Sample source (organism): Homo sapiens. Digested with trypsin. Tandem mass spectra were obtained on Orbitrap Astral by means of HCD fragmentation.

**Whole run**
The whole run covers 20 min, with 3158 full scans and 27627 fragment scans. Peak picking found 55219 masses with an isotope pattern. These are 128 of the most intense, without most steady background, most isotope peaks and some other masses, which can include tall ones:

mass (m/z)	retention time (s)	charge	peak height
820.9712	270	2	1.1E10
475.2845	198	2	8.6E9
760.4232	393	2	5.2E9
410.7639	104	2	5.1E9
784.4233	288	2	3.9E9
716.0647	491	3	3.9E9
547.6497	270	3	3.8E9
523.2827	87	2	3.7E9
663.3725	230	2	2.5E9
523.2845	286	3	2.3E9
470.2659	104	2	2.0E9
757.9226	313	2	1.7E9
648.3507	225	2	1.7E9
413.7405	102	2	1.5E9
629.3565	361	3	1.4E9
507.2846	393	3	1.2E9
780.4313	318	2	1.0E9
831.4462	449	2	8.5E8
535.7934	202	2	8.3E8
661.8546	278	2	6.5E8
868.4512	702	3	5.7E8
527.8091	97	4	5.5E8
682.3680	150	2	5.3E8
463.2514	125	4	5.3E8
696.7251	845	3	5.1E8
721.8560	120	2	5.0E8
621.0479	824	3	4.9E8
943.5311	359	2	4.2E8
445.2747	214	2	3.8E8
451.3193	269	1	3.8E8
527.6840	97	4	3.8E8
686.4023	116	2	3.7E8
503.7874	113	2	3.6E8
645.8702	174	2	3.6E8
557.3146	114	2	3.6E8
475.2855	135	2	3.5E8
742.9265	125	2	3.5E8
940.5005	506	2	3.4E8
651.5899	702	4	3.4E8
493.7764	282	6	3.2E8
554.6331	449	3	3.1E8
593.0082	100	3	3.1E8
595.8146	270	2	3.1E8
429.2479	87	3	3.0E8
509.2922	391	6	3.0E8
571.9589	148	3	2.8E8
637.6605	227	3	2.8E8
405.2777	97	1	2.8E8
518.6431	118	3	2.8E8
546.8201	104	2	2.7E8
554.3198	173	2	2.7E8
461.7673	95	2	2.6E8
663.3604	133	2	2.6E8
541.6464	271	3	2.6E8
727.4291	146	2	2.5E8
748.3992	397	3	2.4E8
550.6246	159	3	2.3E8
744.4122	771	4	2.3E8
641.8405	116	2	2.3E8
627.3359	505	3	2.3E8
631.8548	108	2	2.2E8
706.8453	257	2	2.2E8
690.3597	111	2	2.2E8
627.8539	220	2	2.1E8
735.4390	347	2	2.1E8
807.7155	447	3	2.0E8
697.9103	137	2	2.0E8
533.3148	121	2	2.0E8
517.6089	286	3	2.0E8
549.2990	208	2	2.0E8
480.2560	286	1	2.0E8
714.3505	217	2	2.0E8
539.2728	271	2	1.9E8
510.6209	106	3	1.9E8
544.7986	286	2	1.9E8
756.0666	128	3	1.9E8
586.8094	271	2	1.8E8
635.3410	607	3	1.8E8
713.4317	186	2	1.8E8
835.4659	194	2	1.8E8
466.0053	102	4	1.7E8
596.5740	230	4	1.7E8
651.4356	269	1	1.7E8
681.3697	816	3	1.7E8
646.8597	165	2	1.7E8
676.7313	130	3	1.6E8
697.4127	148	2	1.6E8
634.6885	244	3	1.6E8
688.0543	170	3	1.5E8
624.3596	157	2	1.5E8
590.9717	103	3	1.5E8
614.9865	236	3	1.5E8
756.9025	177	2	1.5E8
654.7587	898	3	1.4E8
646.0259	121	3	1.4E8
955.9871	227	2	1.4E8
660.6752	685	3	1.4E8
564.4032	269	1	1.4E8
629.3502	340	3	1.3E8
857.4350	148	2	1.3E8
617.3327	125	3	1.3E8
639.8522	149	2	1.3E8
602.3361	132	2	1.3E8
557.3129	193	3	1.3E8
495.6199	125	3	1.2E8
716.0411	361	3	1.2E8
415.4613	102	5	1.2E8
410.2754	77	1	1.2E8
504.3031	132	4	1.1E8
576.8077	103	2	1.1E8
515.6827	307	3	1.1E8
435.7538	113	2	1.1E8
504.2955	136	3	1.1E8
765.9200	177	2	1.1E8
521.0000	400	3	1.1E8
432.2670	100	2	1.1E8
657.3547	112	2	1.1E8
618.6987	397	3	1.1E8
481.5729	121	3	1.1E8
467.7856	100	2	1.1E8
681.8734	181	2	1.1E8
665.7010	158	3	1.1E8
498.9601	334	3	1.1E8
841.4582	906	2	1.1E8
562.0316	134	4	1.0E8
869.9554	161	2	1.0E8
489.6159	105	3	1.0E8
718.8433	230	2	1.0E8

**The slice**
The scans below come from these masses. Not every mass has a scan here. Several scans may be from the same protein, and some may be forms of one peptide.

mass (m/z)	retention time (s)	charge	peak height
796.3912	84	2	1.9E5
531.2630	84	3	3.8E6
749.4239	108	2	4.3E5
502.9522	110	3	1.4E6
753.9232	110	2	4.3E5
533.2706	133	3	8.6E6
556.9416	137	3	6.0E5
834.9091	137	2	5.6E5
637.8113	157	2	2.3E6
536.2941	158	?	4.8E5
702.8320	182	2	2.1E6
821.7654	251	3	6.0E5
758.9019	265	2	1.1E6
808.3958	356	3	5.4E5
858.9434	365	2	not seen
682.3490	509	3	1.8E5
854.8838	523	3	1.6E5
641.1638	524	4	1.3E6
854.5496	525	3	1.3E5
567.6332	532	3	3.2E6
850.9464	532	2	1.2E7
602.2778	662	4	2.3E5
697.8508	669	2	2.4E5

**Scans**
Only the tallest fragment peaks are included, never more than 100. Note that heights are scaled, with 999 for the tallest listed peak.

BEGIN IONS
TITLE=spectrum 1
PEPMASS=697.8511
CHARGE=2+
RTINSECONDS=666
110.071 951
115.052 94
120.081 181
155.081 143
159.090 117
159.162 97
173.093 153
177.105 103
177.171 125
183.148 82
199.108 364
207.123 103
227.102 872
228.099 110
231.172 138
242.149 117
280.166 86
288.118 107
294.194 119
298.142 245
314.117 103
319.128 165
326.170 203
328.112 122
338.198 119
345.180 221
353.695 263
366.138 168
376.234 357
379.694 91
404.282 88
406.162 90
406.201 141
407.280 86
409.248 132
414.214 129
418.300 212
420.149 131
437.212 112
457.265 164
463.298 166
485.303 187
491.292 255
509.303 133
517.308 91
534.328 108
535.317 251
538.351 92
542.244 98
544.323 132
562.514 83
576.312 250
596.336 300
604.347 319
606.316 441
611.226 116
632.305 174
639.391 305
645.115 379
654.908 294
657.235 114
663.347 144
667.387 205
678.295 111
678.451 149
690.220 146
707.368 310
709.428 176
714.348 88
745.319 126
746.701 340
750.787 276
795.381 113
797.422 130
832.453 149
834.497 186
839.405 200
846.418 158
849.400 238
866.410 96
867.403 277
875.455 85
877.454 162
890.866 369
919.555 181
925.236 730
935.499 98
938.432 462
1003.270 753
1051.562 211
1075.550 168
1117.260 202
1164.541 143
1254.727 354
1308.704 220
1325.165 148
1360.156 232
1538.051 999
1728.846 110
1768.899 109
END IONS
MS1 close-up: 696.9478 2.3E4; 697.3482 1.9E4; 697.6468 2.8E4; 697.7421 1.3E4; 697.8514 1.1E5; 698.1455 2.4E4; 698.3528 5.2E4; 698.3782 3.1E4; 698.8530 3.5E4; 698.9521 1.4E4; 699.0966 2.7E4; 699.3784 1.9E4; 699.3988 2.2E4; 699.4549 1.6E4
Putative peptide: (tmtpro)-WDTC(cam)APEVI
Conf.: leaning
From: 3'(2'),5'-bisphosphate nucleotidase 1 (BPNT1, O95861), if the peptide is right
Ion assignments: {"231.172": "y2", "457.265": "y4", "491.292": "b1", "606.316": "b2", "707.368": "b3", "867.403": "b4", "938.432": "b5", "1164.541": "b7", "849.400": "b4-H2O", "463.298": "a1", "839.405": "a4", "159.090": "imm W"}

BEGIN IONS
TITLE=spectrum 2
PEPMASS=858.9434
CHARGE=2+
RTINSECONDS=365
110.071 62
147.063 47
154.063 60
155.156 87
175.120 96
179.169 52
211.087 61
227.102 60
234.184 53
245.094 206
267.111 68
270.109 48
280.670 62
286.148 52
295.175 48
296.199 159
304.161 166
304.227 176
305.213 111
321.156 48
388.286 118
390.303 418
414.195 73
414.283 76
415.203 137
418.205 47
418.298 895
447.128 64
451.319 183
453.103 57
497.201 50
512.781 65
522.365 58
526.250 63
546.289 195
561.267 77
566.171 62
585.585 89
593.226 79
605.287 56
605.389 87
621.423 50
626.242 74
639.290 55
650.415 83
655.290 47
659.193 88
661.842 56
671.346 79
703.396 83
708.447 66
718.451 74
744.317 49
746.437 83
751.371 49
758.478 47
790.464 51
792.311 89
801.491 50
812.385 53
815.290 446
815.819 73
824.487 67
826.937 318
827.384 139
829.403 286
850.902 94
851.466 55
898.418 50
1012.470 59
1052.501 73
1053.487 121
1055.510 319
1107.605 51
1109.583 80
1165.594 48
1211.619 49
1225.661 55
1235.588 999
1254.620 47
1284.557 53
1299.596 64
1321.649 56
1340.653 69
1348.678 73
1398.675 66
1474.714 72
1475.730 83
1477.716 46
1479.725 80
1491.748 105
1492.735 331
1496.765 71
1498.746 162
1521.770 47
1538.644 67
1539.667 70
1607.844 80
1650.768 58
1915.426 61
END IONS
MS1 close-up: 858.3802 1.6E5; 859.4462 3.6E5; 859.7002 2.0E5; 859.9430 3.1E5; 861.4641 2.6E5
Putative peptide: (tmtpro)-LPM(ox)PEPGELEER
Conf.: confident
From: Formin-like protein 2 (FMNL2, Q96PY5)
Ion assignments: {"175.120": "y1", "304.161": "y2", "546.289": "y4", "829.403": "y7", "415.203": "y7^2", "1055.510": "y9", "1299.596": "y11", "418.298": "b1", "286.148": "y2-H2O", "812.385": "y7-NH3", "1235.588": "y11-CH4SO", "824.487": "b5-CH4SO", "1107.605": "b8-CH4SO", "390.303": "a1", "526.250": "int(PGELE)", "655.290": "int(PGELEE)", "305.213": "tag ion"}

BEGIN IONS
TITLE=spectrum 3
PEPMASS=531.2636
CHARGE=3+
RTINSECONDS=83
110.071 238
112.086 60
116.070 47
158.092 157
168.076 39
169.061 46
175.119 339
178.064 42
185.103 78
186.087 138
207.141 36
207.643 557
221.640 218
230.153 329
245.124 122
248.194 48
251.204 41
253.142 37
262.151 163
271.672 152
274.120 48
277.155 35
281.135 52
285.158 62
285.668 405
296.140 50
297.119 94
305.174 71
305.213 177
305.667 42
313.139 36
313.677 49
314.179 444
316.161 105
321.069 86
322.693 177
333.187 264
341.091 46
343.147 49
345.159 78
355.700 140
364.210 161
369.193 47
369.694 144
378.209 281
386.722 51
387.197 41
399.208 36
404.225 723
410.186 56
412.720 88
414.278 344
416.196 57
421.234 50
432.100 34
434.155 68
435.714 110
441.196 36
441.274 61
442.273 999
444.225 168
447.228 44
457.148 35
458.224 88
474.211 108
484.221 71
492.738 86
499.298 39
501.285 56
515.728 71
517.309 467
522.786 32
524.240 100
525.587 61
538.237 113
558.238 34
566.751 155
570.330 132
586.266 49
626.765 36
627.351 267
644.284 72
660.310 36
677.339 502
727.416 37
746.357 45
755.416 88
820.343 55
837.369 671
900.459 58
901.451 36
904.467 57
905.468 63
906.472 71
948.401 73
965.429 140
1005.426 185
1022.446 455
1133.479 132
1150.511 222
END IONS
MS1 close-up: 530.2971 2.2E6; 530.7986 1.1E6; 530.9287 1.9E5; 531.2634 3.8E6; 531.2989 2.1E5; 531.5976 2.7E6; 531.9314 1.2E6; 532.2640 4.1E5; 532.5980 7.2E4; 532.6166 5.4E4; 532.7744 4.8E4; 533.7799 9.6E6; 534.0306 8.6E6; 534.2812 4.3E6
Putative peptide: (tmtpro)-HQGQC(cam)C(cam)IAASR
Conf.: confident
From: Aldehyde dehydrogenase 1A1 (ALDH1A1, P00352)
Ion assignments: {"175.119": "y1", "262.151": "y2", "333.187": "y3", "404.225": "y4", "517.309": "y5", "677.339": "y6", "837.369": "y7", "965.429": "y8", "1022.446": "y9", "1150.511": "y10", "442.273": "b1", "221.640": "b1^2", "570.330": "b2", "285.668": "b2^2", "627.351": "b3", "314.179": "b3^2", "755.416": "b4", "378.209": "b4^2", "458.224": "b5^2", "538.237": "b6^2", "158.092": "y1-NH3", "245.124": "y2-NH3", "316.161": "y3-NH3", "387.197": "y4-NH3", "499.298": "y5-H2O", "660.310": "y6-NH3", "820.343": "y7-NH3", "410.186": "y7-H2O^2", "948.401": "y8-NH3", "474.211": "y8-H2O^2", "1005.426": "y9-NH3", "1133.479": "y10-NH3", "566.751": "y10-H2O^2", "277.155": "b2-NH3^2", "305.174": "b3-H2O^2", "305.667": "b3-NH3^2", "369.694": "b4-NH3^2", "586.266": "b7-NH3^2", "414.278": "a1", "727.416": "a4", "525.587": "precursor-NH3^3", "186.087": "int(QG)", "274.120": "int(C(cam)I)", "321.069": "int(C(cam)C(cam))", "345.159": "int(C(cam)IA)", "416.196": "int(C(cam)IAA)", "434.155": "int(C(cam)C(cam)I)", "110.071": "imm H", "112.086": "imm R-NH3", "305.213": "tag ion"}

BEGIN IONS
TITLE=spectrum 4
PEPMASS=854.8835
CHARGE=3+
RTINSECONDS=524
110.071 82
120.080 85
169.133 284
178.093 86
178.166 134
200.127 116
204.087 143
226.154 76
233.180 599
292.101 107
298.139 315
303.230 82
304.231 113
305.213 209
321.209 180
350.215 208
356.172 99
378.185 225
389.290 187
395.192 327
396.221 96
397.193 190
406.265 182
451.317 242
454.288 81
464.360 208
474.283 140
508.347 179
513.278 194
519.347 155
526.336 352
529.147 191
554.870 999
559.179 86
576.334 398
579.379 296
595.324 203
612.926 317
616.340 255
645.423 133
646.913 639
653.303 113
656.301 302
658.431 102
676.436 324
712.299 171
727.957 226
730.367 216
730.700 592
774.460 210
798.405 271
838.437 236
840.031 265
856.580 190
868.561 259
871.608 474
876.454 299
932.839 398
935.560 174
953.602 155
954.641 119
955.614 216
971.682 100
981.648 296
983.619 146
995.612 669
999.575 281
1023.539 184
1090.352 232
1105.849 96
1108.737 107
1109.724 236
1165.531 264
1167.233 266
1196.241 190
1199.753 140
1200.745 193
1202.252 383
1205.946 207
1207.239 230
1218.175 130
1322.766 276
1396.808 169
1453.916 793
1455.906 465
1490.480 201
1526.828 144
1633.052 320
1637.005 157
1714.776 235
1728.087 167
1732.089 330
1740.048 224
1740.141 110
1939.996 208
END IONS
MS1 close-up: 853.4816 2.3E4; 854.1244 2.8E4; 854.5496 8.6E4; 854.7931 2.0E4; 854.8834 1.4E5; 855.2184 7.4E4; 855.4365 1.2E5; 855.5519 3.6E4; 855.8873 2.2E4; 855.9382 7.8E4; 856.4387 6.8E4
Putative peptide: (tmtpro)-ITRPLLLLNDK(tmtpro)PAGK(tmtpro) via the M+1 peak
Conf.: confident
From: Copine-2 (CPNE2, Q96FN4)
Ion assignments: {"451.317": "y1", "508.347": "y2", "579.379": "y3", "676.436": "y4", "1108.737": "y5", "554.870": "y5^2", "519.347": "b2", "612.926": "b8^2", "1453.916": "b10", "658.431": "b3-NH3", "868.561": "b5-NH3", "981.648": "b6-NH3", "983.619": "b12-NH3^2"}

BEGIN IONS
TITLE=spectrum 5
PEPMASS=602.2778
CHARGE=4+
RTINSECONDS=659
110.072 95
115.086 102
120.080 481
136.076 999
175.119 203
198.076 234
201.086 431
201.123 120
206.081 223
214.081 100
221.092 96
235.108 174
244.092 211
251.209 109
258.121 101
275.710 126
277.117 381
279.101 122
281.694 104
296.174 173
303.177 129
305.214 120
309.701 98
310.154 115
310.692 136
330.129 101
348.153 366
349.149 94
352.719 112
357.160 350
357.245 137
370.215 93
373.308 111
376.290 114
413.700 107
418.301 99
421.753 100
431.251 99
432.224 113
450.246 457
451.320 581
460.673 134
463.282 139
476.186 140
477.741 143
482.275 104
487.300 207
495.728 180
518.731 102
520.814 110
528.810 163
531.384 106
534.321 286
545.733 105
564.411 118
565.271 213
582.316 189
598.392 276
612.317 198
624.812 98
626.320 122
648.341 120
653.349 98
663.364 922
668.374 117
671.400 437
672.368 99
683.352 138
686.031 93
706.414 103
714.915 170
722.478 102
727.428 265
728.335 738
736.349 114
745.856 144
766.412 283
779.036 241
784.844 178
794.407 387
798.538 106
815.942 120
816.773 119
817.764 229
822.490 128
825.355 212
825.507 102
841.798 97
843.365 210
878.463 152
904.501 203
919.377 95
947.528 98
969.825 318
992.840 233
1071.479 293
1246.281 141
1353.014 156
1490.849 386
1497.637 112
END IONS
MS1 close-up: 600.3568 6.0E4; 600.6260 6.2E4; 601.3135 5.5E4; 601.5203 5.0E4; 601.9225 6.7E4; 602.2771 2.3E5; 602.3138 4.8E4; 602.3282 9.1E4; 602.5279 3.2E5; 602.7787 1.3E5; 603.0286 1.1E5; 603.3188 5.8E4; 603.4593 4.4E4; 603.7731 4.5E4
Putative peptide: (tmtpro)-SAAEMYGSSFDLDYDFQR
Conf.: confident
From: Isoform C1 of Heterogeneous nuclear ribonucleoproteins C1/C2 (HNRNPC, P07910-2)
Ion assignments: {"175.119": "y1", "303.177": "y2", "450.246": "y3", "565.271": "y4", "728.335": "y5", "843.365": "y6", "1071.479": "y8", "463.282": "b2", "534.321": "b3", "663.364": "b4", "794.407": "b5", "825.355": "y6-H2O", "766.412": "a5", "120.080": "imm F", "136.076": "imm Y", "305.214": "tag ion"}

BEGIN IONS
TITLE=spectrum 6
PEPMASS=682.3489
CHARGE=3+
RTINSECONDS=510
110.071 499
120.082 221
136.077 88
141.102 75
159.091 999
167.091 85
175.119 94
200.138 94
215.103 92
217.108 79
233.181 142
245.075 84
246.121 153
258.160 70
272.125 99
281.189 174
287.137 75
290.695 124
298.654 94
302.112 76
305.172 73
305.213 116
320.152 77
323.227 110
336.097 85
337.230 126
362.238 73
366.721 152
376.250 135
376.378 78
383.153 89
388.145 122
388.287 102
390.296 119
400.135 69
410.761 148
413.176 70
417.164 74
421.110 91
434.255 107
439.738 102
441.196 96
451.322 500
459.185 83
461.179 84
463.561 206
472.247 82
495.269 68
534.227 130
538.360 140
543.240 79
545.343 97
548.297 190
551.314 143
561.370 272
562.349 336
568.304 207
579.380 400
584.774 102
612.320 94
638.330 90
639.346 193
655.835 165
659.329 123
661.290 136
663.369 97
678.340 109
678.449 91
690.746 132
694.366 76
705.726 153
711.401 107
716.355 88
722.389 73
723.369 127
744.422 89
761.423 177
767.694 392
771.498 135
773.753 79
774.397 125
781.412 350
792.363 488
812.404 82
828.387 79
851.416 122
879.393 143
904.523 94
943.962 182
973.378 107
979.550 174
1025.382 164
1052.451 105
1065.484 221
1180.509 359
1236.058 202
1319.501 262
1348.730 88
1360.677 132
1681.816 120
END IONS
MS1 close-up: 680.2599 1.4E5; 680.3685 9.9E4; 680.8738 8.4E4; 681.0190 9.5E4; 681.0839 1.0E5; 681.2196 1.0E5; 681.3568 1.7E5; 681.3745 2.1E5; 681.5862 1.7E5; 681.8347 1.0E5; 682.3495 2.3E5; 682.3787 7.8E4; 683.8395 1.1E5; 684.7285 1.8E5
Putative peptide: (tmtpro)-ENEDSWDWVQK(tmtpro) via the M+1 peak
Conf.: confident
From: Integrin alpha-9 (ITGA9, Q13797)
Ion assignments: {"451.322": "y1", "579.380": "y2", "678.449": "y3", "979.550": "y5", "434.255": "b1", "548.297": "b2", "792.363": "b4", "879.393": "b5", "1065.484": "b6", "1180.509": "b7", "561.370": "y2-H2O", "562.349": "y2-NH3", "659.329": "b3-H2O", "159.091": "imm W", "305.213": "tag ion"}

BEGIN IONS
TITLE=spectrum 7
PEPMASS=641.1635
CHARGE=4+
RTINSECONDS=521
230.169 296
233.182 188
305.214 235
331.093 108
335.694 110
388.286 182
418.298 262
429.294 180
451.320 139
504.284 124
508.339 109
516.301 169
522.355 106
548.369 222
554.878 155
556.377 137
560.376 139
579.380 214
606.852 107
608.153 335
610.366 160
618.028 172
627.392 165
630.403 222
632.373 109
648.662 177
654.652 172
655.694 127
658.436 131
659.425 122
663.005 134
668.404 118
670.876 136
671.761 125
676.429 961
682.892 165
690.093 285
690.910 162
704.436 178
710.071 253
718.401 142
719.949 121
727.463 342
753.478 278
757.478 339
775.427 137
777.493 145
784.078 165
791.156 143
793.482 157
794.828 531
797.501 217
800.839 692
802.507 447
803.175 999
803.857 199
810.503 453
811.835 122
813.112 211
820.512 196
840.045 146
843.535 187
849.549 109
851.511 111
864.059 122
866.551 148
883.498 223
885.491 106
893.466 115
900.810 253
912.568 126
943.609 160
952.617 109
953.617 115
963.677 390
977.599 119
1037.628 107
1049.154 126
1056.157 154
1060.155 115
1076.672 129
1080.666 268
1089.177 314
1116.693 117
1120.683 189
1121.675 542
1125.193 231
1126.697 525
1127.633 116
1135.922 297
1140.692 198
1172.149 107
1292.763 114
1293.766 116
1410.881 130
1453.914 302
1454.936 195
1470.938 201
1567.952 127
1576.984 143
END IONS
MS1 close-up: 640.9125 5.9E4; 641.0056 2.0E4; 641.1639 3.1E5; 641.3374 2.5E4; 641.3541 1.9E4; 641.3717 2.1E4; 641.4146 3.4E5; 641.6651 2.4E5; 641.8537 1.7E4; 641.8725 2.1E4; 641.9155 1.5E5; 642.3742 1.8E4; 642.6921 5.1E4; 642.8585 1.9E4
Putative peptide: (tmtpro)-ITRPLLLLNDK(tmtpro)PAGK(tmtpro)
Conf.: fairly confident
From: Copine-2 (CPNE2, Q96FN4)
Ion assignments: {"451.320": "y1", "508.339": "y2", "579.380": "y3", "676.429": "y4", "554.878": "y5^2", "418.298": "b1", "556.377": "b7^2", "1453.914": "b10", "727.463": "b10^2", "943.609": "b11^2", "1056.157": "b14^2", "704.436": "b14^3", "305.214": "tag ion"}

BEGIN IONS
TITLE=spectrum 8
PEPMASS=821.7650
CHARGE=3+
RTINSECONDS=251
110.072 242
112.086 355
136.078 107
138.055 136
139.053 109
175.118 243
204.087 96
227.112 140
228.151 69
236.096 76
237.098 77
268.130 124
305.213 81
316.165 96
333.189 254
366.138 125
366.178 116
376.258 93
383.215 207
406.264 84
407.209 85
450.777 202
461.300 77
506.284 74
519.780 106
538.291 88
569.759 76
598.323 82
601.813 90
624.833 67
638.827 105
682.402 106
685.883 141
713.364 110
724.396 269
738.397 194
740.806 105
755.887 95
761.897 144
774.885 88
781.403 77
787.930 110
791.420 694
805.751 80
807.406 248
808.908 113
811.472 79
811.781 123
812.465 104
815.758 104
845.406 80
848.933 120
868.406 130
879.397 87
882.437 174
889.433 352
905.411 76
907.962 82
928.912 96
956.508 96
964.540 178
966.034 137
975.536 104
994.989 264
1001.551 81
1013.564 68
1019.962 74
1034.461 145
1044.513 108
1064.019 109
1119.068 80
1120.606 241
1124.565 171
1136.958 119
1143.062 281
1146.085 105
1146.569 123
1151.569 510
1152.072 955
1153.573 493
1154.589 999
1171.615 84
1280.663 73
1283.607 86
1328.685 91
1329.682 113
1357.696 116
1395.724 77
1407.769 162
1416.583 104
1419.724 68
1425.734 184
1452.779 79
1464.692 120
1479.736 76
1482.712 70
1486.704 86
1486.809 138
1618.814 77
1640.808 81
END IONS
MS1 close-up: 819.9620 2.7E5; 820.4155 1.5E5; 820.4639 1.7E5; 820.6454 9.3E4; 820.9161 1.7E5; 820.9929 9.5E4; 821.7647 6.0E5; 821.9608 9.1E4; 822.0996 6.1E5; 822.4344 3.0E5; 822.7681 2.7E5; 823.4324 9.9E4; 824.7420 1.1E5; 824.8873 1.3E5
Putative peptide: (tmtpro)-AVYEDRPPGSVVPTSAAEASR
Conf.: confident
From: WD repeat-containing protein 13 (WDR13, Q9H1Z4)
Ion assignments: {"175.118": "y1", "333.189": "y3", "889.433": "y9", "1328.685": "y14", "1425.734": "y15", "713.364": "y15^2", "791.420": "y16^2", "848.933": "y17^2", "994.989": "y19^2", "1044.513": "y20^2", "376.258": "b1", "882.437": "b5", "519.780": "b6^2", "738.397": "b11^2", "787.930": "b12^2", "1001.551": "b17^2", "316.165": "y3-NH3", "815.758": "precursor-H2O^3", "112.086": "imm R-NH3", "136.078": "imm Y", "305.213": "tag ion", "1329.682": "y14 iso1"}

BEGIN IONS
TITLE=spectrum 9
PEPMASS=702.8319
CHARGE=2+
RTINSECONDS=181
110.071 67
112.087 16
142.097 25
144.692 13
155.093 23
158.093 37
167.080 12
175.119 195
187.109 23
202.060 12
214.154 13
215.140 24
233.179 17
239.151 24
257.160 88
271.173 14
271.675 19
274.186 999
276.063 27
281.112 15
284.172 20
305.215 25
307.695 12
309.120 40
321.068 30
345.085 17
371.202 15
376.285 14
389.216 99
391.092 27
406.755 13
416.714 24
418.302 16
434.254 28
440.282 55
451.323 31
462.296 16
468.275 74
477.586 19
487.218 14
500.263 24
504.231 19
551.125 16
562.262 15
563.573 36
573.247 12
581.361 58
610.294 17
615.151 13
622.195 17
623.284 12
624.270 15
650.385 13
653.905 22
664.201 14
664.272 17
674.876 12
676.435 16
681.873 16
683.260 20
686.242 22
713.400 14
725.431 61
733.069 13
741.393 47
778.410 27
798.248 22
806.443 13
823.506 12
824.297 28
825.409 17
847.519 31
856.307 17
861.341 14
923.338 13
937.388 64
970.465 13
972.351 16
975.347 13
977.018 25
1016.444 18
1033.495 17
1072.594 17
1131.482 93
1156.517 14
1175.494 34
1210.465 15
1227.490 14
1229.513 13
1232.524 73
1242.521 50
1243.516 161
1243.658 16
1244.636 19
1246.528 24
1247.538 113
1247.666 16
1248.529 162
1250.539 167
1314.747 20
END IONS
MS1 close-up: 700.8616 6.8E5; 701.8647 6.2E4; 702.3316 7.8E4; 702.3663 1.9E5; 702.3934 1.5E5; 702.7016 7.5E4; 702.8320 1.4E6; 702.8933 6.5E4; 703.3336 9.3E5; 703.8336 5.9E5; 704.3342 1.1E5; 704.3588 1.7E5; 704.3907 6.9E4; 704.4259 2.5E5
Putative peptide: (tmtpro)-YLC(cam)C(cam)DDVR
Conf.: confident
From: Ras-associated and pleckstrin homology domains-containing protein 1 (RAPH1, Q70E73)
Ion assignments: {"175.119": "y1", "274.186": "y2", "389.216": "y3", "664.272": "y5", "824.297": "y6", "937.388": "y7", "468.275": "b1", "581.361": "b2", "741.393": "b3", "1016.444": "b5", "1131.482": "b6", "158.093": "y1-NH3", "257.160": "y2-NH3", "371.202": "y3-H2O", "487.218": "y4-NH3", "440.282": "a1", "713.400": "a3", "276.063": "int(C(cam)D)", "321.068": "int(C(cam)C(cam))", "391.092": "int(C(cam)DD)", "551.125": "int(C(cam)C(cam)DD)", "112.087": "imm R-NH3", "305.215": "tag ion"}

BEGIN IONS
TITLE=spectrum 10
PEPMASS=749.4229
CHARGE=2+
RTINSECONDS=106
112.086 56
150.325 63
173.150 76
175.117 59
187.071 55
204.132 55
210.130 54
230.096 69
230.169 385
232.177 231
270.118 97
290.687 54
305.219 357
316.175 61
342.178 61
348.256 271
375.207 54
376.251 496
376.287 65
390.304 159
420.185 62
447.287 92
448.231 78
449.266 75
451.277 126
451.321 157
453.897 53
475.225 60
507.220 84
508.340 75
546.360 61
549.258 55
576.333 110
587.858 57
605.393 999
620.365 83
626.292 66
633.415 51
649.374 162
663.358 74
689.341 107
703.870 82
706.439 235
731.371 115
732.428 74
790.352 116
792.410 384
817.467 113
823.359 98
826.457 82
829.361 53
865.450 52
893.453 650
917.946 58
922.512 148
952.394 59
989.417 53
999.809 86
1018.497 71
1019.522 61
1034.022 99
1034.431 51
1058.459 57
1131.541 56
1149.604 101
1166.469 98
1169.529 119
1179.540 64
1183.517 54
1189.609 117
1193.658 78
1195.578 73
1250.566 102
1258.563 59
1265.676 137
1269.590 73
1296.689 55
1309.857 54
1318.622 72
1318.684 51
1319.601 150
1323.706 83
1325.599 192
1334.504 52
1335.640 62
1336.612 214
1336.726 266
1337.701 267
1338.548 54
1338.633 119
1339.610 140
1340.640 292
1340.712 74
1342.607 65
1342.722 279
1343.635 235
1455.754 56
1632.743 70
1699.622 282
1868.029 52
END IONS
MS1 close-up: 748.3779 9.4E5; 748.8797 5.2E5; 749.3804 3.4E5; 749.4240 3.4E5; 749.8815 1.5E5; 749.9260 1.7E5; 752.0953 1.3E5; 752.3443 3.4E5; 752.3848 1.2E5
Putative peptide: (tmtpro)-AAESETPGK(tmtpro)
Conf.: confident
From: Ribosomal L1 domain-containing protein 1 (RSL1D1, O76021)
Ion assignments: {"451.321": "y1", "508.340": "y2", "605.393": "y3", "706.439": "y4", "922.512": "y6", "376.251": "b1", "447.287": "b2", "576.333": "b3", "663.358": "b4", "792.410": "b5", "893.453": "b6", "817.467": "y5-H2O", "348.256": "a1"}

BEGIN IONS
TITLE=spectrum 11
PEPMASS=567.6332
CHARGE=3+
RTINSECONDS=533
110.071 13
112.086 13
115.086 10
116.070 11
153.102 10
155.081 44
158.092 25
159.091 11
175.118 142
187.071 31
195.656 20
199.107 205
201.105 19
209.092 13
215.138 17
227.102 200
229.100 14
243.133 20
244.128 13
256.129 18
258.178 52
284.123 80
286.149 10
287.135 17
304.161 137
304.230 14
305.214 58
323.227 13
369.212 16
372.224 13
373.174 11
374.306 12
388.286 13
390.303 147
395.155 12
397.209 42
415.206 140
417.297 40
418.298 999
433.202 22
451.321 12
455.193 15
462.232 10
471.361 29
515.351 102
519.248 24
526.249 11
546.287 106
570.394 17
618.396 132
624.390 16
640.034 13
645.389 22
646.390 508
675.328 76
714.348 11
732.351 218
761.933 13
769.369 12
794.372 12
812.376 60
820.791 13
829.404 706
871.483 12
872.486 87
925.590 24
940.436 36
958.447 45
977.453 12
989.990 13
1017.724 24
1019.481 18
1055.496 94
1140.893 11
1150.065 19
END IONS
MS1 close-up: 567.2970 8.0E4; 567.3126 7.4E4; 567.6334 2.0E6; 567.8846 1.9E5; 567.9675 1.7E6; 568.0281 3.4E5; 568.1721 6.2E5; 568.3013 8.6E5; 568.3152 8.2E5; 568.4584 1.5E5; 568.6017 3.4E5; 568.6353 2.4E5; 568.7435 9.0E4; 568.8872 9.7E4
Against scan 2, the neutral mass is about 15.99 Da lighter. The peaks in common include that scan's b1, y1, y2, y4, y7, y7^2 and y9.
Putative peptide: (tmtpro)-LPMPEPGELEER
Conf.: confident
From: Formin-like protein 2 (FMNL2, Q96PY5)
Ion assignments: {"175.118": "y1", "304.161": "y2", "433.202": "y3", "546.287": "y4", "675.328": "y5", "732.351": "y6", "829.404": "y7", "415.206": "y7^2", "958.447": "y8", "1055.496": "y9", "418.298": "b1", "515.351": "b2", "646.390": "b3", "872.486": "b5", "158.092": "y1-NH3", "286.149": "y2-H2O", "287.135": "y2-NH3", "812.376": "y7-NH3", "940.436": "y8-H2O", "519.248": "y9-H2O^2", "390.303": "a1", "618.396": "a3", "155.081": "int(PG)", "187.071": "int(GE)", "199.107": "int(PE-CO)", "201.105": "int(PM-CO)", "209.092": "int(PE-H2O)", "215.138": "int(EL-CO)", "227.102": "int(PE)", "229.100": "int(PM)", "243.133": "int(EL)", "284.123": "int(EPG)", "397.209": "int(PGEL)", "455.193": "int(PMPE)", "526.249": "int(PGELE)", "112.086": "imm R-NH3", "305.214": "tag ion"}

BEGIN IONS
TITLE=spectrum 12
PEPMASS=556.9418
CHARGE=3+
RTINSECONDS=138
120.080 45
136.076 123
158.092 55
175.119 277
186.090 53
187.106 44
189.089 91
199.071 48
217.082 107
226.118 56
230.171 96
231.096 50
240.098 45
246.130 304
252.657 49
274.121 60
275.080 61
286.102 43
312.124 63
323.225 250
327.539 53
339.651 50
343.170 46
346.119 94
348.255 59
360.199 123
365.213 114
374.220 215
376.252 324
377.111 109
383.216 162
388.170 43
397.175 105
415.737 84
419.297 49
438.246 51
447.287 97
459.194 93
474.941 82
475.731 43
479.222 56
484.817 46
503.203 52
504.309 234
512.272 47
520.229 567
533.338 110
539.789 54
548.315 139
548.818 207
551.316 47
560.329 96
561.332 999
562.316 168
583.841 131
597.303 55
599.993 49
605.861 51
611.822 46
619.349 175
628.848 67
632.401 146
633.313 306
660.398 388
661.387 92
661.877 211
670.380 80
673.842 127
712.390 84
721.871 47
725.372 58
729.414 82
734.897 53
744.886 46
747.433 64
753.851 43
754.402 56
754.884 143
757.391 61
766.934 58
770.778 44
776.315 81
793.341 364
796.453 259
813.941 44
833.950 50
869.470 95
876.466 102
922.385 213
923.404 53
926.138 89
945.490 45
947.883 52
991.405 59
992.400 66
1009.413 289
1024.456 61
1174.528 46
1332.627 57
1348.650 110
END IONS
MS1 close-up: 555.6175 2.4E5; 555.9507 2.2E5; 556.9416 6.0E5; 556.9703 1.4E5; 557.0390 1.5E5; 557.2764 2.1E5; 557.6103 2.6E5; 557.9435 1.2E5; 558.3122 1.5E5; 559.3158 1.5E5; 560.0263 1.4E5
Putative peptide: (tmtpro)-AAGGVSEC(cam)IC(cam)NAR
Conf.: confident
From: Protein crumbs homolog 2 (CRB2, Q5IJ48)
Ion assignments: {"175.119": "y1", "360.199": "y3", "520.229": "y4", "633.313": "y5", "793.341": "y6", "397.175": "y6^2", "922.385": "y7", "1009.413": "y8", "376.252": "b1", "447.287": "b2", "504.309": "b3", "561.332": "b4", "660.398": "b5", "747.433": "b6", "876.466": "b7", "158.092": "y1-NH3", "343.170": "y3-NH3", "503.203": "y4-NH3", "776.315": "y6-NH3", "991.405": "y8-H2O", "992.400": "y8-NH3", "729.414": "b6-H2O", "348.255": "a1", "419.297": "a2", "533.338": "a4", "632.401": "a5", "187.106": "int(VS)", "189.089": "int(SE-CO)", "199.071": "int(SE-H2O)", "217.082": "int(SE)", "274.121": "int(C(cam)I)", "275.080": "int(C(cam)N)", "346.119": "int(C(cam)NA)", "377.111": "int(SEC(cam))"}

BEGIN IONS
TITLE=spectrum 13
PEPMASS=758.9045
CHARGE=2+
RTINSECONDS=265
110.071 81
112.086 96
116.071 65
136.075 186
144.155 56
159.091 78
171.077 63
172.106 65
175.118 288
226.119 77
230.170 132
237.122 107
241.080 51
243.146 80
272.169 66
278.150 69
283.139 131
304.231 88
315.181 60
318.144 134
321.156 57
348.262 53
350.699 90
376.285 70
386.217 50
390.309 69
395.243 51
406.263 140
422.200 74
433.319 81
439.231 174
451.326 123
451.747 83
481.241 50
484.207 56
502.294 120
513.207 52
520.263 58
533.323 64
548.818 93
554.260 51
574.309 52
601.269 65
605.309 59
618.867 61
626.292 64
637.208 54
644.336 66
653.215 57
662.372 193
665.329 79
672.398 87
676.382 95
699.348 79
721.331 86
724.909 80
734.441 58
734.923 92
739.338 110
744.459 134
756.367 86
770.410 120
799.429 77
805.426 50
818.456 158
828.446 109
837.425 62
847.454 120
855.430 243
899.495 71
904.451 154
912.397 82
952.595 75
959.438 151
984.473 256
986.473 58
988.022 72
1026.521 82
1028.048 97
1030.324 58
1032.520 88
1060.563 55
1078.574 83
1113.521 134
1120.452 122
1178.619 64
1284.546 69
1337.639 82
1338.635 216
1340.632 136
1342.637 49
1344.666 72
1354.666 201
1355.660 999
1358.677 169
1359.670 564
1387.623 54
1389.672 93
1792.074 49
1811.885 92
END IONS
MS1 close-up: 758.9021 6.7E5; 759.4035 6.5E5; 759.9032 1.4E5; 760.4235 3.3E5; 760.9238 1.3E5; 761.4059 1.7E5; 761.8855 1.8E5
Putative peptide: (tmtpro)-VEEVGPYTYR
Conf.: confident
From: Lysosome membrane protein 2 (SCARB2, Q14108)
Ion assignments: {"175.118": "y1", "439.231": "y3", "699.348": "y5", "756.367": "y6", "855.430": "y7", "984.473": "y8", "1113.521": "y9", "533.323": "b2", "662.372": "b3", "818.456": "b5", "1078.574": "b7", "321.156": "y2-NH3", "422.200": "y3-NH3", "739.338": "y6-NH3", "837.425": "y7-H2O", "1060.563": "b7-H2O", "376.285": "a1", "318.144": "int(GPY)", "112.086": "imm R-NH3", "136.075": "imm Y"}

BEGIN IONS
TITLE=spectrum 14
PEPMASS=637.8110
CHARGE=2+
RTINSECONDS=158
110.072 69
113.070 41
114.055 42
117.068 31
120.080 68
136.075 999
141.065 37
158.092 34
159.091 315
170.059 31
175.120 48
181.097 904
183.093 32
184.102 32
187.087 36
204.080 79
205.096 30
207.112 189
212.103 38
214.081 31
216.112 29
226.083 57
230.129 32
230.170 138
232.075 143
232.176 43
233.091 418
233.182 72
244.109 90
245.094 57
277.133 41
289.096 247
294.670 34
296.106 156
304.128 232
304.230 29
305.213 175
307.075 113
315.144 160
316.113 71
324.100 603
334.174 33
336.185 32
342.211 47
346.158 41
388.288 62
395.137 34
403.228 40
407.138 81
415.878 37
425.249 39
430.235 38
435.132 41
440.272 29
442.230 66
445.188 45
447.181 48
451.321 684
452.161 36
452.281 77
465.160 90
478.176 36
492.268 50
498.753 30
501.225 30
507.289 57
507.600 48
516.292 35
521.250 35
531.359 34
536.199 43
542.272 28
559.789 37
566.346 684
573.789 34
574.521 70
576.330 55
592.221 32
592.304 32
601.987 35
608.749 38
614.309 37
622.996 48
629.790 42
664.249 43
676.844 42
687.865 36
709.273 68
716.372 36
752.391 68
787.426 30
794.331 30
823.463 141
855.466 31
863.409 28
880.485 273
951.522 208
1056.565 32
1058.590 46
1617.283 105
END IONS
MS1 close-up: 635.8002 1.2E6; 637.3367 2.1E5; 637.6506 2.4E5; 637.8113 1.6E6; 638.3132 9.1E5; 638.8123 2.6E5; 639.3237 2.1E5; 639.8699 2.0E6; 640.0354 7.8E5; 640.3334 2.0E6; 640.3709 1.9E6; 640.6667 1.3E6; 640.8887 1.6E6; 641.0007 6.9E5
Putative peptide: YC(cam)AGWADK(tmtpro)
Conf.: fairly confident
From: Aldehyde dehydrogenase 1A1 (ALDH1A1, P00352)
Ion assignments: {"451.321": "y1", "566.346": "y2", "823.463": "y4", "880.485": "y5", "951.522": "y6", "324.100": "b2", "395.137": "b3", "452.161": "b4", "709.273": "b6", "403.228": "y4-H2O^2", "296.106": "a2", "204.080": "int(C(cam)A-CO)", "216.112": "int(GW-CO)", "232.075": "int(C(cam)A)", "244.109": "int(GW)", "289.096": "int(C(cam)AG)", "315.144": "int(AGW)", "136.075": "imm Y", "159.091": "imm W", "305.213": "tag ion"}

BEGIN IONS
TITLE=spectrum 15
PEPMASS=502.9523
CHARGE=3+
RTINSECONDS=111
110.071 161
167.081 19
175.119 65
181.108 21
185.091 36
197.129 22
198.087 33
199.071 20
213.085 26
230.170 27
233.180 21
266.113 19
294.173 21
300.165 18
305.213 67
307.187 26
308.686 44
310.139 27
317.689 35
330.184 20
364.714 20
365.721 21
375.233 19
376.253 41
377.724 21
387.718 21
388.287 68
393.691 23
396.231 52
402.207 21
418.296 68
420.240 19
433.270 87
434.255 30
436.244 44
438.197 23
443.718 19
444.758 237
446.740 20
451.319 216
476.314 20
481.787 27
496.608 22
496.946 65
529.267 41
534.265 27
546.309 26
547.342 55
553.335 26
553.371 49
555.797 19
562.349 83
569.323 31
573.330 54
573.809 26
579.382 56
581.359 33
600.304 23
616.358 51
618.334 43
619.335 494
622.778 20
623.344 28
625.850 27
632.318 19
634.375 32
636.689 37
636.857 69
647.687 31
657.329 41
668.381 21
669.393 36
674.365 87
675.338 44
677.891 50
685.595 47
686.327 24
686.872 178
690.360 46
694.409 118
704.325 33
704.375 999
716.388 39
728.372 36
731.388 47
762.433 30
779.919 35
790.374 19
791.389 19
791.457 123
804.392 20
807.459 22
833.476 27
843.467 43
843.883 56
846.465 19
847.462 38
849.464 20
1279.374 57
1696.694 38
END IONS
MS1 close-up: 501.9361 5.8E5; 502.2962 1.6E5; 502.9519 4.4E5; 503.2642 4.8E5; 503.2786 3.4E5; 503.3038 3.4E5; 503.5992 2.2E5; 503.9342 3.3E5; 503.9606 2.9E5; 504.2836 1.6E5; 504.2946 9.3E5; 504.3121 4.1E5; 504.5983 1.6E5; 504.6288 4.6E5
Putative peptide: (tmtpro)-AGADPPDQK(tmtpro)
Conf.: confident
From: Transmembrane protein 178A (TMEM178A, Q8NBL3)
Ion assignments: {"451.319": "y1", "579.382": "y2", "694.409": "y3", "791.457": "y4", "396.231": "y4^2", "444.758": "y5^2", "376.253": "b1", "433.270": "b2", "619.335": "b4", "716.388": "b5", "562.349": "y2-NH3", "387.718": "y4-NH3^2", "436.244": "y5-NH3^2", "476.314": "a3", "496.946": "precursor-H2O^3", "310.139": "int(DPP)", "438.197": "int(PPDQ)", "305.213": "tag ion"}

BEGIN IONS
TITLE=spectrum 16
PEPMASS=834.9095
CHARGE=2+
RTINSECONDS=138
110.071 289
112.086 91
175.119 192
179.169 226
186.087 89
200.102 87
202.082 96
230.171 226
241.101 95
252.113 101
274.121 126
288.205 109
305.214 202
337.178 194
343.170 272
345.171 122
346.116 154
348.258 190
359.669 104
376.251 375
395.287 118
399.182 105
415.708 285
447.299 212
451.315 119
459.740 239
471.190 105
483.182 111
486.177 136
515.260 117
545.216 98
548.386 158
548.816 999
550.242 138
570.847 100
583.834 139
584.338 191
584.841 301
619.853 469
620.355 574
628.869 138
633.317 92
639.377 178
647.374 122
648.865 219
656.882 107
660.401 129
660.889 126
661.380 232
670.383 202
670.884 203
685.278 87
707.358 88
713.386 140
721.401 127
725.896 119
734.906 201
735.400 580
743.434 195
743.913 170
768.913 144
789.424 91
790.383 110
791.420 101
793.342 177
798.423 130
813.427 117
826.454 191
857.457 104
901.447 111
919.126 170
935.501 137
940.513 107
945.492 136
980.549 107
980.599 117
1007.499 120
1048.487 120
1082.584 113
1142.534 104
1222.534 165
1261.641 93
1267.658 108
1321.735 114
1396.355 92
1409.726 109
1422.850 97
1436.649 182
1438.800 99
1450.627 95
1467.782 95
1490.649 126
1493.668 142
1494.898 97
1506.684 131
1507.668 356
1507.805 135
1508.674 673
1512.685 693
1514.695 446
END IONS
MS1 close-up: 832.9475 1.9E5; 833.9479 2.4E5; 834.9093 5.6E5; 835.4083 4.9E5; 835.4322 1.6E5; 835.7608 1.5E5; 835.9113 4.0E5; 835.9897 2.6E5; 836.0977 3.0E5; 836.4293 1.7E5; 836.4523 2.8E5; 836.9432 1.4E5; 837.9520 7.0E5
Same neutral mass as scan 12, at another charge and at about the same time. Shared peaks include scan 12's b1, b5, y1, y5 and y6.
Putative peptide: (tmtpro)-AAGGVSEC(cam)IC(cam)NAR
Conf.: fairly confident
From: Protein crumbs homolog 2 (CRB2, Q5IJ48)
Ion assignments: {"175.119": "y1", "633.317": "y5", "793.342": "y6", "1222.534": "y11", "376.251": "b1", "660.401": "b5", "343.170": "y3-NH3", "348.258": "a1", "112.086": "imm R-NH3", "305.214": "tag ion"}

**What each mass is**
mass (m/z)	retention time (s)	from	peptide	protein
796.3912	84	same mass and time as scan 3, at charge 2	(tmtpro)-HQGQC(cam)C(cam)IAASR	ALDH1A1
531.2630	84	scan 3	(tmtpro)-HQGQC(cam)C(cam)IAASR	ALDH1A1
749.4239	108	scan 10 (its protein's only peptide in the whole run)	(tmtpro)-AAESETPGK(tmtpro)	RSL1D1 (rests on one peptide)
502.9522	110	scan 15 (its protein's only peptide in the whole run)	(tmtpro)-AGADPPDQK(tmtpro)	TMEM178A (rests on one peptide)
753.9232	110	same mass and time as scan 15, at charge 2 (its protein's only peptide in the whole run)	(tmtpro)-AGADPPDQK(tmtpro)	TMEM178A (rests on one peptide)
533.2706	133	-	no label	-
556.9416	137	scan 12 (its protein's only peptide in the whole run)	(tmtpro)-AAGGVSEC(cam)IC(cam)NAR	CRB2 (rests on one peptide)
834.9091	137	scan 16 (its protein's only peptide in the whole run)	(tmtpro)-AAGGVSEC(cam)IC(cam)NAR	CRB2 (rests on one peptide)
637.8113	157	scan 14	YC(cam)AGWADK(tmtpro)	ALDH1A1
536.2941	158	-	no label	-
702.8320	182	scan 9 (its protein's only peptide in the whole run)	(tmtpro)-YLC(cam)C(cam)DDVR	RAPH1 (rests on one peptide)
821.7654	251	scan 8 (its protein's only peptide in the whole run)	(tmtpro)-AVYEDRPPGSVVPTSAAEASR	WDR13 (rests on one peptide)
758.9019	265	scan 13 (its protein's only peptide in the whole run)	(tmtpro)-VEEVGPYTYR	SCARB2 (rests on one peptide)
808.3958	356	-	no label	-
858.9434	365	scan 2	(tmtpro)-LPM(ox)PEPGELEER	FMNL2
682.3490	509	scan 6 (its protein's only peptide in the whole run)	(tmtpro)-ENEDSWDWVQK(tmtpro) via the M+1 peak	ITGA9 (rests on one peptide)
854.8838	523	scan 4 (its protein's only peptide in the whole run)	(tmtpro)-ITRPLLLLNDK(tmtpro)PAGK(tmtpro) via the M+1 peak	CPNE2 (rests on one peptide)
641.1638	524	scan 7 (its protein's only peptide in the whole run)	(tmtpro)-ITRPLLLLNDK(tmtpro)PAGK(tmtpro)	CPNE2 (rests on one peptide)
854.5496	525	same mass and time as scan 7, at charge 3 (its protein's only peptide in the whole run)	(tmtpro)-ITRPLLLLNDK(tmtpro)PAGK(tmtpro)	CPNE2 (rests on one peptide)
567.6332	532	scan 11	(tmtpro)-LPMPEPGELEER	FMNL2
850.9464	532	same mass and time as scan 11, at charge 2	(tmtpro)-LPMPEPGELEER	FMNL2
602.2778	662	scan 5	(tmtpro)-SAAEMYGSSFDLDYDFQR	HNRNPC
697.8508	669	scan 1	(tmtpro)-WDTC(cam)APEVI (uncertain)	BPNT1, if the peptide is right

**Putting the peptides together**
- Scans 3 and 14: 2 peptides of Aldehyde dehydrogenase 1A1 (ALDH1A1, P00352). These scans cover residues 132-139 and 298-308 of its 501 residues.